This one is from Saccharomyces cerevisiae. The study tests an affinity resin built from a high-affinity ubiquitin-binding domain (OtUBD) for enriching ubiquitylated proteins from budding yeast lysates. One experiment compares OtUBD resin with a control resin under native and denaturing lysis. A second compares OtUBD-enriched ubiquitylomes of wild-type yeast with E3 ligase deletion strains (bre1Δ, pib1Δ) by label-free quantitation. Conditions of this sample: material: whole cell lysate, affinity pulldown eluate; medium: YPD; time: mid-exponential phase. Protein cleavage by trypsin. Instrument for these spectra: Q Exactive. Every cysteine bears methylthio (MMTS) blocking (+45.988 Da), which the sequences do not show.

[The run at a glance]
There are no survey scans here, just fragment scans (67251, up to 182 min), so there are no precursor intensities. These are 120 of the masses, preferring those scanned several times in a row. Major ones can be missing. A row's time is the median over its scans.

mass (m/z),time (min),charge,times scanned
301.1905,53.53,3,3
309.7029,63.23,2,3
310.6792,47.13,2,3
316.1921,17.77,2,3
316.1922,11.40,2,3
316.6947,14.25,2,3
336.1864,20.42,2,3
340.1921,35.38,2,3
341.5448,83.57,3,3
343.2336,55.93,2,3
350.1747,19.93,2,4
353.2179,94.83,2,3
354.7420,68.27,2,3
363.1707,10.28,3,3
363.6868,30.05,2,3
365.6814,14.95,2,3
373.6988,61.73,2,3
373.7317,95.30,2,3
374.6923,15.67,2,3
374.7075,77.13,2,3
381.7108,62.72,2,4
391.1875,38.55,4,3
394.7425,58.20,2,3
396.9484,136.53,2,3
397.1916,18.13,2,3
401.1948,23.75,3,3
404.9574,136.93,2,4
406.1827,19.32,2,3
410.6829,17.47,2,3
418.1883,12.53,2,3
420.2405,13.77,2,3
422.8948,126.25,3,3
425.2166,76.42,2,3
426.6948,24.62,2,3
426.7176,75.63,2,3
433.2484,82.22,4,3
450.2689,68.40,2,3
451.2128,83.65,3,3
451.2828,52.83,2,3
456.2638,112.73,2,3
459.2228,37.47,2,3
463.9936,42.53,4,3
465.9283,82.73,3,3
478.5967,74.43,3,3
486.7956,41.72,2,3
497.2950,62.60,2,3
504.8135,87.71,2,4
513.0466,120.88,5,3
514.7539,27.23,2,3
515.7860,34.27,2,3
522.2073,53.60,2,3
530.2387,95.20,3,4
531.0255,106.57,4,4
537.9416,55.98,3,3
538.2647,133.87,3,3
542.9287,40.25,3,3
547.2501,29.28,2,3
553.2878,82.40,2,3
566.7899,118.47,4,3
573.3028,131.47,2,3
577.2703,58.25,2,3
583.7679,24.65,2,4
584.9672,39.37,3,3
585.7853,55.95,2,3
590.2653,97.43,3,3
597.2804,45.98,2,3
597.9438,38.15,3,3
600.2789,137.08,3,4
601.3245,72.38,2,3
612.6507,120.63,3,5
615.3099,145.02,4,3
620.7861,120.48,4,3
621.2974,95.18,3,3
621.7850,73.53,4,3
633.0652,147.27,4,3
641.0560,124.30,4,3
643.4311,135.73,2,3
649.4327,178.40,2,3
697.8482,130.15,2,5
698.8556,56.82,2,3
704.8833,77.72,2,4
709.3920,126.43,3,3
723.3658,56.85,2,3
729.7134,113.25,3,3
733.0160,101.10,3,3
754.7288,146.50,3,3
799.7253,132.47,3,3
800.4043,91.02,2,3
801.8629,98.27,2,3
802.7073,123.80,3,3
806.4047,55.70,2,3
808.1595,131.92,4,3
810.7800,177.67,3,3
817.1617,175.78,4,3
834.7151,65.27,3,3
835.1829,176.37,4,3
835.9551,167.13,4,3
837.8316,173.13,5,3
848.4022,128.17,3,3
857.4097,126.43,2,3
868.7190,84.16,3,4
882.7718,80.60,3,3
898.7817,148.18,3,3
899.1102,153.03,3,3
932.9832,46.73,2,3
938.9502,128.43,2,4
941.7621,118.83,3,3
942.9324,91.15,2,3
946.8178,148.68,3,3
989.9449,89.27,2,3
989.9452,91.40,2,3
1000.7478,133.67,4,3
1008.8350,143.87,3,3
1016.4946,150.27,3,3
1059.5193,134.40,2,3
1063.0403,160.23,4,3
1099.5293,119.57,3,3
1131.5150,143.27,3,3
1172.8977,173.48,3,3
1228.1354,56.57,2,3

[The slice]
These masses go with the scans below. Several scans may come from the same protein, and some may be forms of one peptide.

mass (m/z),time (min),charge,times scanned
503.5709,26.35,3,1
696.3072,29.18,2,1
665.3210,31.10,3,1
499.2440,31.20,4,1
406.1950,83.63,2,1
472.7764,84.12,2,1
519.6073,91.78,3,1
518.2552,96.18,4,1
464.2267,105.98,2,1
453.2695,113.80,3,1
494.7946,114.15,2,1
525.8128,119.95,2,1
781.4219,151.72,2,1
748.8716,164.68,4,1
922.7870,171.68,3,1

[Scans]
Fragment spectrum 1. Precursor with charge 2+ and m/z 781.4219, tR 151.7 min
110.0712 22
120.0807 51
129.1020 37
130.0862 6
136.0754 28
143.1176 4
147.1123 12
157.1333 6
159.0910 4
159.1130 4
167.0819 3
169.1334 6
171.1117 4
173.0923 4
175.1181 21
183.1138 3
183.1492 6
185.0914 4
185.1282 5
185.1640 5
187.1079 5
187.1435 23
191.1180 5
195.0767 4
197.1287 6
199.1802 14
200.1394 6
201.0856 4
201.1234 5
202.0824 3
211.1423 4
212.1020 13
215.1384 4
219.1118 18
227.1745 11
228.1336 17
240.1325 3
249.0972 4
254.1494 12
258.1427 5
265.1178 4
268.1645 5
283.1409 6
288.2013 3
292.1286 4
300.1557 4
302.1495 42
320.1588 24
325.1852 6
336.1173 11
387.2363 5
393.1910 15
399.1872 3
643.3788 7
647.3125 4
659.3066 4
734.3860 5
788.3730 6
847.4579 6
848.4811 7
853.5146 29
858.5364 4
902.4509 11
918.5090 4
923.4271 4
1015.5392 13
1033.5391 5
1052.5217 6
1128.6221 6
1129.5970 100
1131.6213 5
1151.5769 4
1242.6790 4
Assignments:
m/z 175.1181: y1 +R
m/z 393.1910: y3 +SM
m/z 734.3860: y6 +LLD
m/z 847.4579: y7 +I
m/z 918.5090: y8 +A
m/z 1129.5970: y10 +PN
m/z 1242.6790: y11 +I
m/z 219.1118: b2 +FA
m/z 320.1588: b3 +T
m/z 302.1495: b3-H2O
m/z 191.1180: a2
m/z 283.1409: internal-PNA
m/z 325.1852: internal-IPN
m/z 120.0807: F immonium
Likeliest peptide: FATIPNAILLDSMR
Probability: 99%
Protein: Inhibitory regulator protein IRA2 (IRA2, P19158)

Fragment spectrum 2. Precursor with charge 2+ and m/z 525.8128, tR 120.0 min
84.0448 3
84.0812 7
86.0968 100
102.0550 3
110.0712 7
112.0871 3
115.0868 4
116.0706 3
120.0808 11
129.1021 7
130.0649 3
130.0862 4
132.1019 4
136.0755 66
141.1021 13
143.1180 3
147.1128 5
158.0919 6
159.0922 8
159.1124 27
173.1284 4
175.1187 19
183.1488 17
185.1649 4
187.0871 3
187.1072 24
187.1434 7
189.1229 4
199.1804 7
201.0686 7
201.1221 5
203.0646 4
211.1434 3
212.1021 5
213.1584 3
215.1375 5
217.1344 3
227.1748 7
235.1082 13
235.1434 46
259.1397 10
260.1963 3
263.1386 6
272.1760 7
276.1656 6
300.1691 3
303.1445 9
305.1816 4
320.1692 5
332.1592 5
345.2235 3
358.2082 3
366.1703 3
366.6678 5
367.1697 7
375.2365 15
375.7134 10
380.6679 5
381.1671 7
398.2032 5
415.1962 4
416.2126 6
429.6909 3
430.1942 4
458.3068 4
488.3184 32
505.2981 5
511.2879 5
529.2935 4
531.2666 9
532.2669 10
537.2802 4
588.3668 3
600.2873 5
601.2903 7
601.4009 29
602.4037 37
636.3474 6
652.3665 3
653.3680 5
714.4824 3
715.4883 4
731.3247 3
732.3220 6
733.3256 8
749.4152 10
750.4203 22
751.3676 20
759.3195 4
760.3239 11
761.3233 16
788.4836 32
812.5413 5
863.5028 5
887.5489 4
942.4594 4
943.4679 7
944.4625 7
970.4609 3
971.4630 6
Assignments:
m/z 147.1128: y1 +K
m/z 260.1963: y2 +L
m/z 588.3668: y5 +NTL
m/z 788.4836: y7 +SL
m/z 887.5489: y8 +V
m/z 263.1386: b2 +YV
m/z 129.1021: y1-H2O
m/z 130.0862: y1-NH3
m/z 332.1592: b3-H2O
m/z 235.1434: a2
m/z 416.2126: internal-SLNT
m/z 84.0812: K-NH3 immonium
m/z 86.0968: L/I immonium
m/z 136.0755: Y immonium
Likeliest peptide: YVSLNTLLK
Probability: 99%
Protein: AP-1 complex subunit gamma-1 (APL4, Q12028)
Probable co-eluting peptide: SVLPFSITGK, 2+, precursor 524.81. Ions: b2 187.1072, y3 305.1816, y5 505.2981, y6 652.3665, y7 749.4152

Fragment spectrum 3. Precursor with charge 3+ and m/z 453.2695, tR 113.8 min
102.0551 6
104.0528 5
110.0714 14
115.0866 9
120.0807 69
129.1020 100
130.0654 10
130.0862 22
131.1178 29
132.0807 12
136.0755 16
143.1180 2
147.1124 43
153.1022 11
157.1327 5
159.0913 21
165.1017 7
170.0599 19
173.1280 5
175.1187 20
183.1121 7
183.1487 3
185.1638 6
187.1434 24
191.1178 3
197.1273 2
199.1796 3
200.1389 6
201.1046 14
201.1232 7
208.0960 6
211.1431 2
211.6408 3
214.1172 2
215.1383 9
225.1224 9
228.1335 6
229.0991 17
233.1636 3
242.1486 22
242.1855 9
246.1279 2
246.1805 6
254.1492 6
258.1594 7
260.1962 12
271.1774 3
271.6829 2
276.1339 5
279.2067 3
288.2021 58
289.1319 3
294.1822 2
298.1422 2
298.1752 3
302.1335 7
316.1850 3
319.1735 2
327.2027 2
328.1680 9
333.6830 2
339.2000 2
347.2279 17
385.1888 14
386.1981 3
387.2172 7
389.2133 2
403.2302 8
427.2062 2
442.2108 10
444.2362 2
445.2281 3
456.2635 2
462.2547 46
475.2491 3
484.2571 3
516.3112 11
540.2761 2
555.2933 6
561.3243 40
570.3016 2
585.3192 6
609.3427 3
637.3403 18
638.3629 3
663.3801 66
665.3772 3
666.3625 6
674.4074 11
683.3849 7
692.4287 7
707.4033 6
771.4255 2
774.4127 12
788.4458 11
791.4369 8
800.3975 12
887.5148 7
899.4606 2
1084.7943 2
Assignments:
m/z 147.1124: y1 +K
m/z 260.1962: y2 +L
m/z 347.2279: y3 +S
m/z 462.2547: y4 +D
m/z 561.3243: y5 +V
m/z 674.4074: y6 +L
m/z 788.4458: y7 +N
m/z 887.5148: y8 +V
m/z 242.1855: b2 +LK
m/z 683.3849: b6
m/z 129.1020: y1-H2O
m/z 130.0862: y1-NH3
m/z 445.2281: y4-NH3
m/z 771.4255: y7-NH3
m/z 665.3772: b6-H2O
m/z 666.3625: b6-NH3
m/z 333.6830: b6-NH3^2
m/z 302.1335: internal-VDS
m/z 327.2027: internal-VNL
m/z 328.1680: internal-PMV
m/z 442.2108: internal-PMVN
m/z 456.2635: internal-KPMV
m/z 555.2933: internal-PMVNL
m/z 104.0528: M immonium
Likeliest peptide: LKPMVNLVDSLK as its M+1 isotope
Probability: 99%
Protein: ATP-dependent kinase YFH7 (YFH7, P43591)

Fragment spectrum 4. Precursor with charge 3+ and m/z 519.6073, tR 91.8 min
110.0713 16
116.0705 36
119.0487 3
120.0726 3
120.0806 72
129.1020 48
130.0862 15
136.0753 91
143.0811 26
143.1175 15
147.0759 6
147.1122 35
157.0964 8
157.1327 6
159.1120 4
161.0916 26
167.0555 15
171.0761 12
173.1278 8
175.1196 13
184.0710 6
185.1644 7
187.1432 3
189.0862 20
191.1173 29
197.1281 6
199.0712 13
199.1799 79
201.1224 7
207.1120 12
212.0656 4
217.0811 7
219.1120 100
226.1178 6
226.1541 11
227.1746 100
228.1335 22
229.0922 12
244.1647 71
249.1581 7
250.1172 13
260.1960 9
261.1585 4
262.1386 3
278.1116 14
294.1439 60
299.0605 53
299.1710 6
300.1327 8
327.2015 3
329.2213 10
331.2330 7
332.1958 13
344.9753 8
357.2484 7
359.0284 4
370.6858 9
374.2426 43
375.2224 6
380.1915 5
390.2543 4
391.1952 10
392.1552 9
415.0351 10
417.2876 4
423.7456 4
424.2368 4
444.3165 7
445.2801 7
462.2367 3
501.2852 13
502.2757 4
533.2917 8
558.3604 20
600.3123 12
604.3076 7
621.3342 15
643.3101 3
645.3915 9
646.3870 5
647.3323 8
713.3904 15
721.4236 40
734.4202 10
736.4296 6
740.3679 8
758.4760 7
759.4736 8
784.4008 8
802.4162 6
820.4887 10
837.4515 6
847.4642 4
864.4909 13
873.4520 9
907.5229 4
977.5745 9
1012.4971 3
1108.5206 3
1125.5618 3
Assignments:
m/z 147.1122: y1 +K
m/z 244.1647: y2 +P
m/z 357.2484: y3 +I
m/z 736.4296: y6 +EHL
m/z 864.4909: y7 +Q
m/z 977.5745: y8 +I
m/z 189.0862: b2 +ST
m/z 129.1020: y1-H2O
m/z 130.0862: y1-NH3
m/z 226.1541: y2-H2O
m/z 847.4642: y7-NH3
m/z 423.7456: y7-H2O^2
m/z 424.2368: y7-NH3^2
m/z 171.0761: b2-H2O
m/z 161.0916: a2
m/z 380.1915: internal-EHL
m/z 391.1952: internal-NYI
m/z 392.1552: internal-NNY
m/z 110.0713: H immonium
m/z 136.0753: Y immonium
Likeliest peptide: STNNYIQEHLIPK
Probability: 99%
Protein: Inhibitory regulator protein IRA2 (IRA2, P19158)

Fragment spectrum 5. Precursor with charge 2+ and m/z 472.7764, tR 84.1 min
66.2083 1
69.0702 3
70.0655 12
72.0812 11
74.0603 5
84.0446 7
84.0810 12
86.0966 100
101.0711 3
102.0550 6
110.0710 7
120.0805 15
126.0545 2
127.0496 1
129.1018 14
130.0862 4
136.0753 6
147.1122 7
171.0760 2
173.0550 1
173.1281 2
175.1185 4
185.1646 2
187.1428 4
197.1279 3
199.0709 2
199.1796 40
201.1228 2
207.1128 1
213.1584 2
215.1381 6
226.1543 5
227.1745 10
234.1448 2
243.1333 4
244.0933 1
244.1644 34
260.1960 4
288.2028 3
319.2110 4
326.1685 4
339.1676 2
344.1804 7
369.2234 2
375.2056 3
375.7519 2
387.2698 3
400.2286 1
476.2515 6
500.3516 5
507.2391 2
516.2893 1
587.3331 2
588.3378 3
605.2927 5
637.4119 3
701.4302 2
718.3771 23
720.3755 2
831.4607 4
Assignments:
m/z 147.1122: y1 +K
m/z 244.1644: y2 +P
m/z 375.2056: y3 +M
m/z 476.2515: y4 +T
m/z 605.2927: y5 +E
m/z 718.3771: y6 +L
m/z 831.4607: y7 +I
m/z 227.1745: b2 +II
m/z 129.1018: y1-H2O
m/z 130.0862: y1-NH3
m/z 226.1543: y2-H2O
m/z 199.1796: a2
m/z 215.1381: internal-LE-CO
m/z 243.1333: internal-LE
m/z 326.1685: internal-LET-H2O
m/z 344.1804: internal-LET
m/z 70.0655: P immonium
m/z 74.0603: T immonium
m/z 84.0446: E-H2O immonium
m/z 84.0810: K-NH3 immonium
m/z 86.0966: L/I immonium
m/z 102.0550: E immonium
Likeliest peptide: IILETMPK
Probability: 99%
Protein: AP-1 complex subunit gamma-1 (APL4, Q12028)

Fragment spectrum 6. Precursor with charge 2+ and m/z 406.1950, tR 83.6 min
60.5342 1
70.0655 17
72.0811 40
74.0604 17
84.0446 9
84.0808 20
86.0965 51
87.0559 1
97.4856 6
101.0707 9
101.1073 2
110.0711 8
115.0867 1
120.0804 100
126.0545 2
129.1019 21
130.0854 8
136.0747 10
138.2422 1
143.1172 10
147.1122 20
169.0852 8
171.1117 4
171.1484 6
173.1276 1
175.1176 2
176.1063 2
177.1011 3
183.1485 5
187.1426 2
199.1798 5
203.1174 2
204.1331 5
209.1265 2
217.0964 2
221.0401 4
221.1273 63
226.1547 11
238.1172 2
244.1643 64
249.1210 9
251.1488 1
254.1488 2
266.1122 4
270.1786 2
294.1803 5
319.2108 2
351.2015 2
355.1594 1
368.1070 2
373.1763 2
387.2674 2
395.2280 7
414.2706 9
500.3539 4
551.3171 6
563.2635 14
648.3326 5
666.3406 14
Assignments:
m/z 147.1122: y1 +K
m/z 244.1643: y2 +P
m/z 414.2706: y4 +AV
m/z 563.2635: y5 +C
m/z 249.1210: b2 +TF
m/z 129.1019: y1-H2O
m/z 130.0854: y1-NH3
m/z 226.1547: y2-H2O
m/z 74.0604: a1
m/z 221.1273: a2
m/z 143.1172: internal-AV-CO
m/z 171.1117: internal-AV
m/z 221.0401: internal-CA
m/z 368.1070: internal-FCA
m/z 70.0655: P immonium
m/z 72.0811: V immonium
m/z 84.0808: K-NH3 immonium
m/z 101.1073: K immonium
m/z 120.0804: F immonium
Likeliest peptide: TFCAVPK
Probability: 95%
Protein: AP-1 complex subunit gamma-1 (APL4, Q12028)

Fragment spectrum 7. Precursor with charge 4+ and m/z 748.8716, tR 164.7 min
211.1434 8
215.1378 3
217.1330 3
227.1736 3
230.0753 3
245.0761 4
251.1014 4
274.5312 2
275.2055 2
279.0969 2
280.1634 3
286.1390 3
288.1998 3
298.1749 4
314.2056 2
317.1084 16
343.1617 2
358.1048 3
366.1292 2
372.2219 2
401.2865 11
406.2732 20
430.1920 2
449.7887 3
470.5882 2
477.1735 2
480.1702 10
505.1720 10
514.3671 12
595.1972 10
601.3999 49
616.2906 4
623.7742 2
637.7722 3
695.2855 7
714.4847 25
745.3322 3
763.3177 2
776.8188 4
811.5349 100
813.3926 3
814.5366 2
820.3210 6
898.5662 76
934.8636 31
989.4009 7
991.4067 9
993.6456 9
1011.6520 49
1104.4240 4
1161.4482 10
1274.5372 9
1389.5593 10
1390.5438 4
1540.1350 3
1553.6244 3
Assignments:
m/z 288.1998: y2 +LR
m/z 401.2865: y3 +L
m/z 514.3671: y4 +L
m/z 601.3999: y5 +S
m/z 714.4847: y6 +L
m/z 811.5349: y7 +P
m/z 406.2732: y7^2
m/z 898.5662: y8 +S
m/z 449.7887: y8^2
m/z 1011.6520: y9 +L
m/z 372.2219: b3 +KKD
m/z 616.2906: b5 +ED
m/z 745.3322: b6 +E
m/z 989.4009: b8 +DE
m/z 1104.4240: b9 +D
m/z 1161.4482: b10 +G
m/z 1274.5372: b11 +I
m/z 637.7722: b11^2
m/z 1389.5593: b12 +D
m/z 695.2855: b12^2
m/z 776.8188: b13^2 +Y
m/z 820.3210: b14^2 +S
m/z 934.8636: b16^2 +ND
m/z 991.4067: b17^2 +I
m/z 993.6456: y9-H2O
m/z 211.1434: internal-PL
m/z 227.1736: internal-IL
m/z 230.0753: internal-ND
m/z 245.0761: internal-DE
m/z 251.1014: internal-YS
m/z 279.0969: internal-DY
m/z 280.1634: internal-LSP-H2O
m/z 286.1390: internal-DGI
m/z 298.1749: internal-LSP
m/z 314.2056: internal-ILS
m/z 317.1084: internal-SND
m/z 343.1617: internal-NDI
m/z 366.1292: internal-DYS
m/z 430.1920: internal-SNDI
m/z 480.1702: internal-DYSN
Likeliest peptide: KKDEDEDEDGIDYSNDILSPLSLLLR
Probability: 99%
Protein: AP-1 complex subunit gamma-1 (APL4, Q12028)

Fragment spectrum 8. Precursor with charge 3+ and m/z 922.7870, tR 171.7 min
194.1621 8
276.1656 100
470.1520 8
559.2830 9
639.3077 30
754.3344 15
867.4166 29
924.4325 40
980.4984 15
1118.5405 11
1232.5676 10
Assignments:
m/z 276.1656: y2 +TR
m/z 639.3077: y5 +TFD
m/z 754.3344: y6 +D
m/z 867.4166: y7 +I
m/z 980.4984: y8 +L
m/z 559.2830: y9^2 +H
m/z 470.1520: b4-H2O
Likeliest peptide: QDEDSKDLIIYTIDHLIDTFDTR
Probability: 90%
Protein: AP-1 complex subunit gamma-1 (APL4, Q12028)

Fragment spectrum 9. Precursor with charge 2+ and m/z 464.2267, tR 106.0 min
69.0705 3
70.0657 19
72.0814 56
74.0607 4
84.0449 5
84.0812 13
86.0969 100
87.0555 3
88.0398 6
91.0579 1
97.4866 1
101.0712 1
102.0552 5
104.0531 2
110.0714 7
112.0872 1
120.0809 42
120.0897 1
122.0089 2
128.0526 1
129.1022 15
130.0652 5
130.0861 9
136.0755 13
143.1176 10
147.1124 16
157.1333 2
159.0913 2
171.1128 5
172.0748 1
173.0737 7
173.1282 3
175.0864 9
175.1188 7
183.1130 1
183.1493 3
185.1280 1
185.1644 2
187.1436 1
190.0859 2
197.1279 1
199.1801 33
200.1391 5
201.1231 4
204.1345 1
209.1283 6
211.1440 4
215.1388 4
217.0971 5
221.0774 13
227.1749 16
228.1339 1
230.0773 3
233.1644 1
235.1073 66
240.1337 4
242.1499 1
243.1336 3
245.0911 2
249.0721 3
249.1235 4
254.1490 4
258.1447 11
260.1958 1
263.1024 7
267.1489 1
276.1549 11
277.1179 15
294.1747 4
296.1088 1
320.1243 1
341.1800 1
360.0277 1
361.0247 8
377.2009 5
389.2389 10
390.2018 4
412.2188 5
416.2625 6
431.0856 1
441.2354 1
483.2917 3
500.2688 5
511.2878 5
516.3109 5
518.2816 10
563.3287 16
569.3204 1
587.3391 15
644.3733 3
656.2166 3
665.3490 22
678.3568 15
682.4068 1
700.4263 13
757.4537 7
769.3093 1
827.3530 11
Assignments:
m/z 147.1124: y1 +K
m/z 276.1549: y2 +E
m/z 389.2389: y3 +I
m/z 518.2816: y4 +E
m/z 665.3490: y5 +F
m/z 263.1024: b2 +DF
m/z 129.1022: y1-H2O
m/z 130.0861: y1-NH3
m/z 258.1447: y2-H2O
m/z 500.2688: y4-H2O
m/z 245.0911: b2-H2O
m/z 88.0398: a1
m/z 235.1073: a2
m/z 390.2018: internal-FEI
m/z 84.0449: E-H2O immonium
m/z 84.0812: K-NH3 immonium
m/z 86.0969: L/I immonium
m/z 102.0552: E immonium
m/z 120.0809: F immonium
Likeliest peptide: DFFEIEK
Probability: 98%
Protein: Inhibitory regulator protein IRA2 (IRA2, P19158)

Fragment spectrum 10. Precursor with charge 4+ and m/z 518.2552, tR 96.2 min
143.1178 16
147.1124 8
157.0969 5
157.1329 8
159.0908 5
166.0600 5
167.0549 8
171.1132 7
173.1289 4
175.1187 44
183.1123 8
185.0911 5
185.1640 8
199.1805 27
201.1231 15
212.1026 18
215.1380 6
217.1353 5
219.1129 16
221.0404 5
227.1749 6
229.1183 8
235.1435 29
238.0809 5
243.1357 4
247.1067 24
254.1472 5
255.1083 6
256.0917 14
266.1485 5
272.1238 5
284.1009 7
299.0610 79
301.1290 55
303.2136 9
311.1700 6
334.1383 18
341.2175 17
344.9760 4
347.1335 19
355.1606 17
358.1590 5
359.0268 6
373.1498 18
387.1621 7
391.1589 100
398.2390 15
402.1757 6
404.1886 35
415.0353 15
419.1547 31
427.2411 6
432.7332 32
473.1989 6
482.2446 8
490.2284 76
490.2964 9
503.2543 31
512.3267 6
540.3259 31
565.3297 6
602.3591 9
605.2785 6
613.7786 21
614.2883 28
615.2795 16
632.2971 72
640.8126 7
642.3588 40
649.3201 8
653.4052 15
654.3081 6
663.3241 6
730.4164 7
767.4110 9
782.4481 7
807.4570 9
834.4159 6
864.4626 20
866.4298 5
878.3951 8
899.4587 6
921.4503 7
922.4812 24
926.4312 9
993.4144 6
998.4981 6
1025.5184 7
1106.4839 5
Assignments:
m/z 175.1187: y1 +R
m/z 404.1886: y3 +ND
m/z 503.2543: y4 +V
m/z 632.2971: y5 +E
m/z 301.1290: b2 +YH
m/z 402.1757: b3 +T
m/z 878.3951: b7
m/z 613.7786: b10^2 +HPN
m/z 663.3241: b11^2 +V
m/z 387.1621: y3-NH3
m/z 614.2883: y5-H2O
m/z 615.2795: y5-NH3
m/z 654.3081: b11-H2O^2
m/z 311.1700: internal-PNV
Likeliest peptide: YHTFLSEHPNVIEVNDR
Probability: 99%
Protein: ATP-dependent kinase YFH7 (YFH7, P43591)

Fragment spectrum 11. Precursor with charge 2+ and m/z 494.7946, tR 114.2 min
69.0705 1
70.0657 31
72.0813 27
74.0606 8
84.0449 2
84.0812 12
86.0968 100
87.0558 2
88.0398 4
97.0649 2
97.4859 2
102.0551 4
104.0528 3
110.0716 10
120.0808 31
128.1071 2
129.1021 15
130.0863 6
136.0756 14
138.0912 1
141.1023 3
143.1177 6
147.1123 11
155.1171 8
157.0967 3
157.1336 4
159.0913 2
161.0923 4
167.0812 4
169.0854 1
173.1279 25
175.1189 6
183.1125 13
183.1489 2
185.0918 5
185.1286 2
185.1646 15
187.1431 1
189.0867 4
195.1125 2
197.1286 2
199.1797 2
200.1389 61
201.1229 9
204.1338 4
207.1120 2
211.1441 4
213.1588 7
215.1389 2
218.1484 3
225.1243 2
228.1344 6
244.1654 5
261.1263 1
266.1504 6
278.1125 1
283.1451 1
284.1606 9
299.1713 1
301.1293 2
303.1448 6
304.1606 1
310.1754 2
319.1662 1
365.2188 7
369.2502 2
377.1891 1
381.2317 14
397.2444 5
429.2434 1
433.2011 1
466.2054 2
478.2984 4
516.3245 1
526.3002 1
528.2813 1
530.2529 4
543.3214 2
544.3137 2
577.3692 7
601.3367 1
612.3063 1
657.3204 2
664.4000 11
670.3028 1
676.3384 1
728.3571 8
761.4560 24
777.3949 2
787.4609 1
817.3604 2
Assignments:
m/z 147.1123: y1 +K
m/z 218.1484: y2 +A
m/z 365.2188: y3 +F
m/z 478.2984: y4 +L
m/z 577.3692: y5 +V
m/z 664.4000: y6 +S
m/z 761.4560: y7 +P
m/z 381.2317: y7^2
m/z 228.1344: b2 +NL
m/z 129.1021: y1-H2O
m/z 130.0863: y1-NH3
m/z 201.1229: y2-NH3
m/z 87.0558: a1
m/z 200.1389: a2
m/z 157.0967: internal-PS-CO
m/z 167.0812: internal-PS-H2O
m/z 183.1489: internal-LP-CO
m/z 185.0918: internal-PS
m/z 185.1646: internal-VL-CO
m/z 211.1441: internal-LP
m/z 213.1588: internal-VL
m/z 266.1504: internal-PSV-H2O
m/z 284.1606: internal-PSV
m/z 397.2444: internal-LPSV
m/z 544.3137: internal-PSVLF
m/z 70.0657: P immonium
m/z 72.0813: V immonium
m/z 84.0812: K-NH3 immonium
m/z 86.0968: L/I immonium
m/z 120.0808: F immonium
Likeliest peptide: NLPSVLFAK
Probability: 99%
Protein: Inhibitory regulator protein IRA2 (IRA2, P19158)

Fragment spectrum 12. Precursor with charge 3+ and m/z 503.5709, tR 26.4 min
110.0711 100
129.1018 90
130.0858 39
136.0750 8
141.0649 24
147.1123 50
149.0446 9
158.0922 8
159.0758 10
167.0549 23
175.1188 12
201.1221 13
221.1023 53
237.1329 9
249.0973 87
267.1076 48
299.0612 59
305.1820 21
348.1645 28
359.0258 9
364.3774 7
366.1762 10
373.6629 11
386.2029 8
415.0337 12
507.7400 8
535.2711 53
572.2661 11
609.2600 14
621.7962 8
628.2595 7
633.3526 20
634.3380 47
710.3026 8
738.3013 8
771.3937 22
Assignments:
m/z 147.1123: y1 +K
m/z 305.1820: y3 +SA
m/z 535.2711: y5 +TE
m/z 634.3380: y6 +V
m/z 771.3937: y7 +H
m/z 386.2029: y7^2
m/z 507.7400: y9^2 +NE
m/z 572.2661: y10^2 +E
m/z 621.7962: y11^2 +V
m/z 267.1076: b2 +EH
m/z 366.1762: b3 +V
m/z 609.2600: b5 +EN
m/z 738.3013: b6 +E
m/z 129.1018: y1-H2O
m/z 130.0858: y1-NH3
m/z 201.1221: y2-NH3
m/z 249.0973: b2-H2O
m/z 348.1645: b3-H2O
m/z 710.3026: a6
m/z 141.0649: internal-SA-H2O
m/z 159.0758: internal-SA
m/z 237.1329: internal-HV
m/z 110.0711: H immonium
Likeliest peptide: EHVENEHVTESAK
Probability: 99%
Protein: Cell wall assembly regulator SMI1 (SMI1, P32566)

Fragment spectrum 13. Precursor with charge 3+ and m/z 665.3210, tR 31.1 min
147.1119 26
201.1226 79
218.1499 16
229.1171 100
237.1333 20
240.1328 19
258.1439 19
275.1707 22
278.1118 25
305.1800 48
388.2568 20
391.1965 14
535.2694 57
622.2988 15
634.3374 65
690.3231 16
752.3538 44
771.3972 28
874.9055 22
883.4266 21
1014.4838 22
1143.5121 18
Against scan 12, this peptide measures about 485.25 Da heavier. Recurring here: scan 12's y1, y3, y5, y6 and y7. Shifted by that mass: that scan's b2 to 752.3538 (b6 here).
Assignments:
m/z 147.1119: y1 +K
m/z 218.1499: y2 +A
m/z 305.1800: y3 +S
m/z 535.2694: y5 +TE
m/z 634.3374: y6 +V
m/z 771.3972: y7 +H
m/z 1014.4838: y9 +NE
m/z 1143.5121: y10 +E
m/z 690.3231: y12^2 +HV
m/z 883.4266: y15^2 +EKE
m/z 229.1171: b2 +VE
m/z 752.3538: b6
m/z 874.9055: y15-NH3^2
m/z 201.1226: a2
m/z 237.1333: internal-HV
m/z 240.1328: internal-EK-H2O
m/z 258.1439: internal-EK
Likeliest peptide: VEEKEHVENEHVTESAK
Probability: 99%
Protein: Cell wall assembly regulator SMI1 (SMI1, P32566)

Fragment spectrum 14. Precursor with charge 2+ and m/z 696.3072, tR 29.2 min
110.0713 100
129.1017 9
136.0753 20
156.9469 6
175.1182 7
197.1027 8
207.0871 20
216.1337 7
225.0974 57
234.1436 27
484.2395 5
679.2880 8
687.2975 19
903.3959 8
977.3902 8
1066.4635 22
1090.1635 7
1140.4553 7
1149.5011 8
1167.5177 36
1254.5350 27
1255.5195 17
Assignments:
m/z 234.1436: y2 +SK
m/z 484.2395: y4 +SY
m/z 903.3959: y9
m/z 1066.4635: y10 +Y
m/z 1167.5177: y11 +T
m/z 1254.5350: y12 +S
m/z 225.0974: b2 +HS
m/z 129.1017: y1-H2O
m/z 216.1337: y2-H2O
m/z 1149.5011: y11-H2O
m/z 207.0871: b2-H2O
m/z 977.3902: b10-H2O
m/z 1140.4553: b11-H2O
m/z 197.1027: a2
m/z 687.2975: p-H2O^2
m/z 110.0713: H immonium
m/z 136.0753: Y immonium
Likeliest peptide: HSTYSSSASSYSK
Probability: 99%
Protein: Serine/threonine-protein kinase KIN4 (KIN4, Q01919)

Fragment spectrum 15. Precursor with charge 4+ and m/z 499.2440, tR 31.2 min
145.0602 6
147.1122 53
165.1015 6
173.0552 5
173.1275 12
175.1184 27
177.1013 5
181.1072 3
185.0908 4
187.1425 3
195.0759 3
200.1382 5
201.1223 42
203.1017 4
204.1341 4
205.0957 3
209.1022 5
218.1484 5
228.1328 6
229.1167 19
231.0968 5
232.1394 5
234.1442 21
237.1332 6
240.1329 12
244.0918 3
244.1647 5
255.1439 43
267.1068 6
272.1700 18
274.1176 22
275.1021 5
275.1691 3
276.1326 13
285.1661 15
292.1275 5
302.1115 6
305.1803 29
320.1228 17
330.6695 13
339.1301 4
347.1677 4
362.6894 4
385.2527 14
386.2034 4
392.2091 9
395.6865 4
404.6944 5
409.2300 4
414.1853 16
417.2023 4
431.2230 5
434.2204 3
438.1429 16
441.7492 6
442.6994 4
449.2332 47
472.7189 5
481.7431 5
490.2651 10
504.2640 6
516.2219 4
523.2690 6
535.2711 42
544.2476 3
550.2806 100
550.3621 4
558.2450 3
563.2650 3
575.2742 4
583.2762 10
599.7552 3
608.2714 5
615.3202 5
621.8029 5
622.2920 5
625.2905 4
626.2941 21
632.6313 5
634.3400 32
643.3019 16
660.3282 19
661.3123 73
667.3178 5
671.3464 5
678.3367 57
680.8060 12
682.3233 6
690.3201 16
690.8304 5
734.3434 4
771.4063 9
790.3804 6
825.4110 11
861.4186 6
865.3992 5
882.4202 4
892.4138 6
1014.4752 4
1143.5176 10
Same neutral mass as scan 13, at another charge and at about the same time. Shared peaks include that scan's y2, y3, y5, y6, y7, y9, y10 and y12^2.
Assignments:
m/z 147.1122: y1 +K
m/z 218.1484: y2 +A
m/z 305.1803: y3 +S
m/z 434.2204: y4 +E
m/z 535.2711: y5 +T
m/z 634.3400: y6 +V
m/z 771.4063: y7 +H
m/z 386.2034: y7^2
m/z 1014.4752: y9 +NE
m/z 1143.5176: y10 +E
m/z 621.8029: y11^2 +V
m/z 690.3201: y12^2 +H
m/z 229.1167: b2 +VE
m/z 680.8060: b11^2
m/z 200.1382: y2-H2O
m/z 417.2023: y4-NH3
m/z 209.1022: y4-NH3^2
m/z 882.4202: y8-H2O
m/z 563.2650: y10-H2O^2
m/z 734.3434: b6-H2O
m/z 201.1223: a2
Likeliest peptide: VEEKEHVENEHVTESAK
Probability: 99%
Protein: Cell wall assembly regulator SMI1 (SMI1, P32566)

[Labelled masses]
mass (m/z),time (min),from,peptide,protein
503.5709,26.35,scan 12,EHVENEHVTESAK,SMI1
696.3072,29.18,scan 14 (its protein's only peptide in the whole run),HSTYSSSASSYSK,KIN4 (rests on one peptide)
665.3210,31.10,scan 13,VEEKEHVENEHVTESAK,SMI1
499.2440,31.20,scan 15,VEEKEHVENEHVTESAK,SMI1
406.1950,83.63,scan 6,TFCAVPK,APL4
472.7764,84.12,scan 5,IILETMPK,APL4
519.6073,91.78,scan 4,STNNYIQEHLIPK,IRA2
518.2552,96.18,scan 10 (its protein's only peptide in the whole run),YHTFLSEHPNVIEVNDR,YFH7 (rests on one peptide)
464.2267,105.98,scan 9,DFFEIEK,IRA2
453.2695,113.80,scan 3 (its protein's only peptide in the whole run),LKPMVNLVDSLK as its M+1 isotope,YFH7 (rests on one peptide)
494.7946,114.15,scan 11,NLPSVLFAK,IRA2
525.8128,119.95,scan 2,YVSLNTLLK,APL4
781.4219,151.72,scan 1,FATIPNAILLDSMR,IRA2
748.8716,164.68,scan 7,KKDEDEDEDGIDYSNDILSPLSLLLR,APL4
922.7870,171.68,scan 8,QDEDSKDLIIYTIDHLIDTFDTR,APL4

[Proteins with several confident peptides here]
- Scans 1, 4, 9 and 11: 4 peptides of Inhibitory regulator protein IRA2 (IRA2, P19158). These scans cover residues 712-720, 1028-1040, 1281-1294 and 1779-1785 of its 3079 residues.
- Scans 2, 5, 6, 7 and 8: 5 peptides of AP-1 complex subunit gamma-1 (APL4, Q12028). These scans cover residues 214-239, 356-364, 422-444, 623-630 and 764-770 of its 832 residues.
- Scans 3 and 10: 2 peptides of ATP-dependent kinase YFH7 (YFH7, P43591). These scans cover residues 52-80 of its 353 residues.
- Scans 12, 13 and 15: 2 peptides of Cell wall assembly regulator SMI1 (SMI1, P32566). These scans cover residues 450-466 of its 505 residues.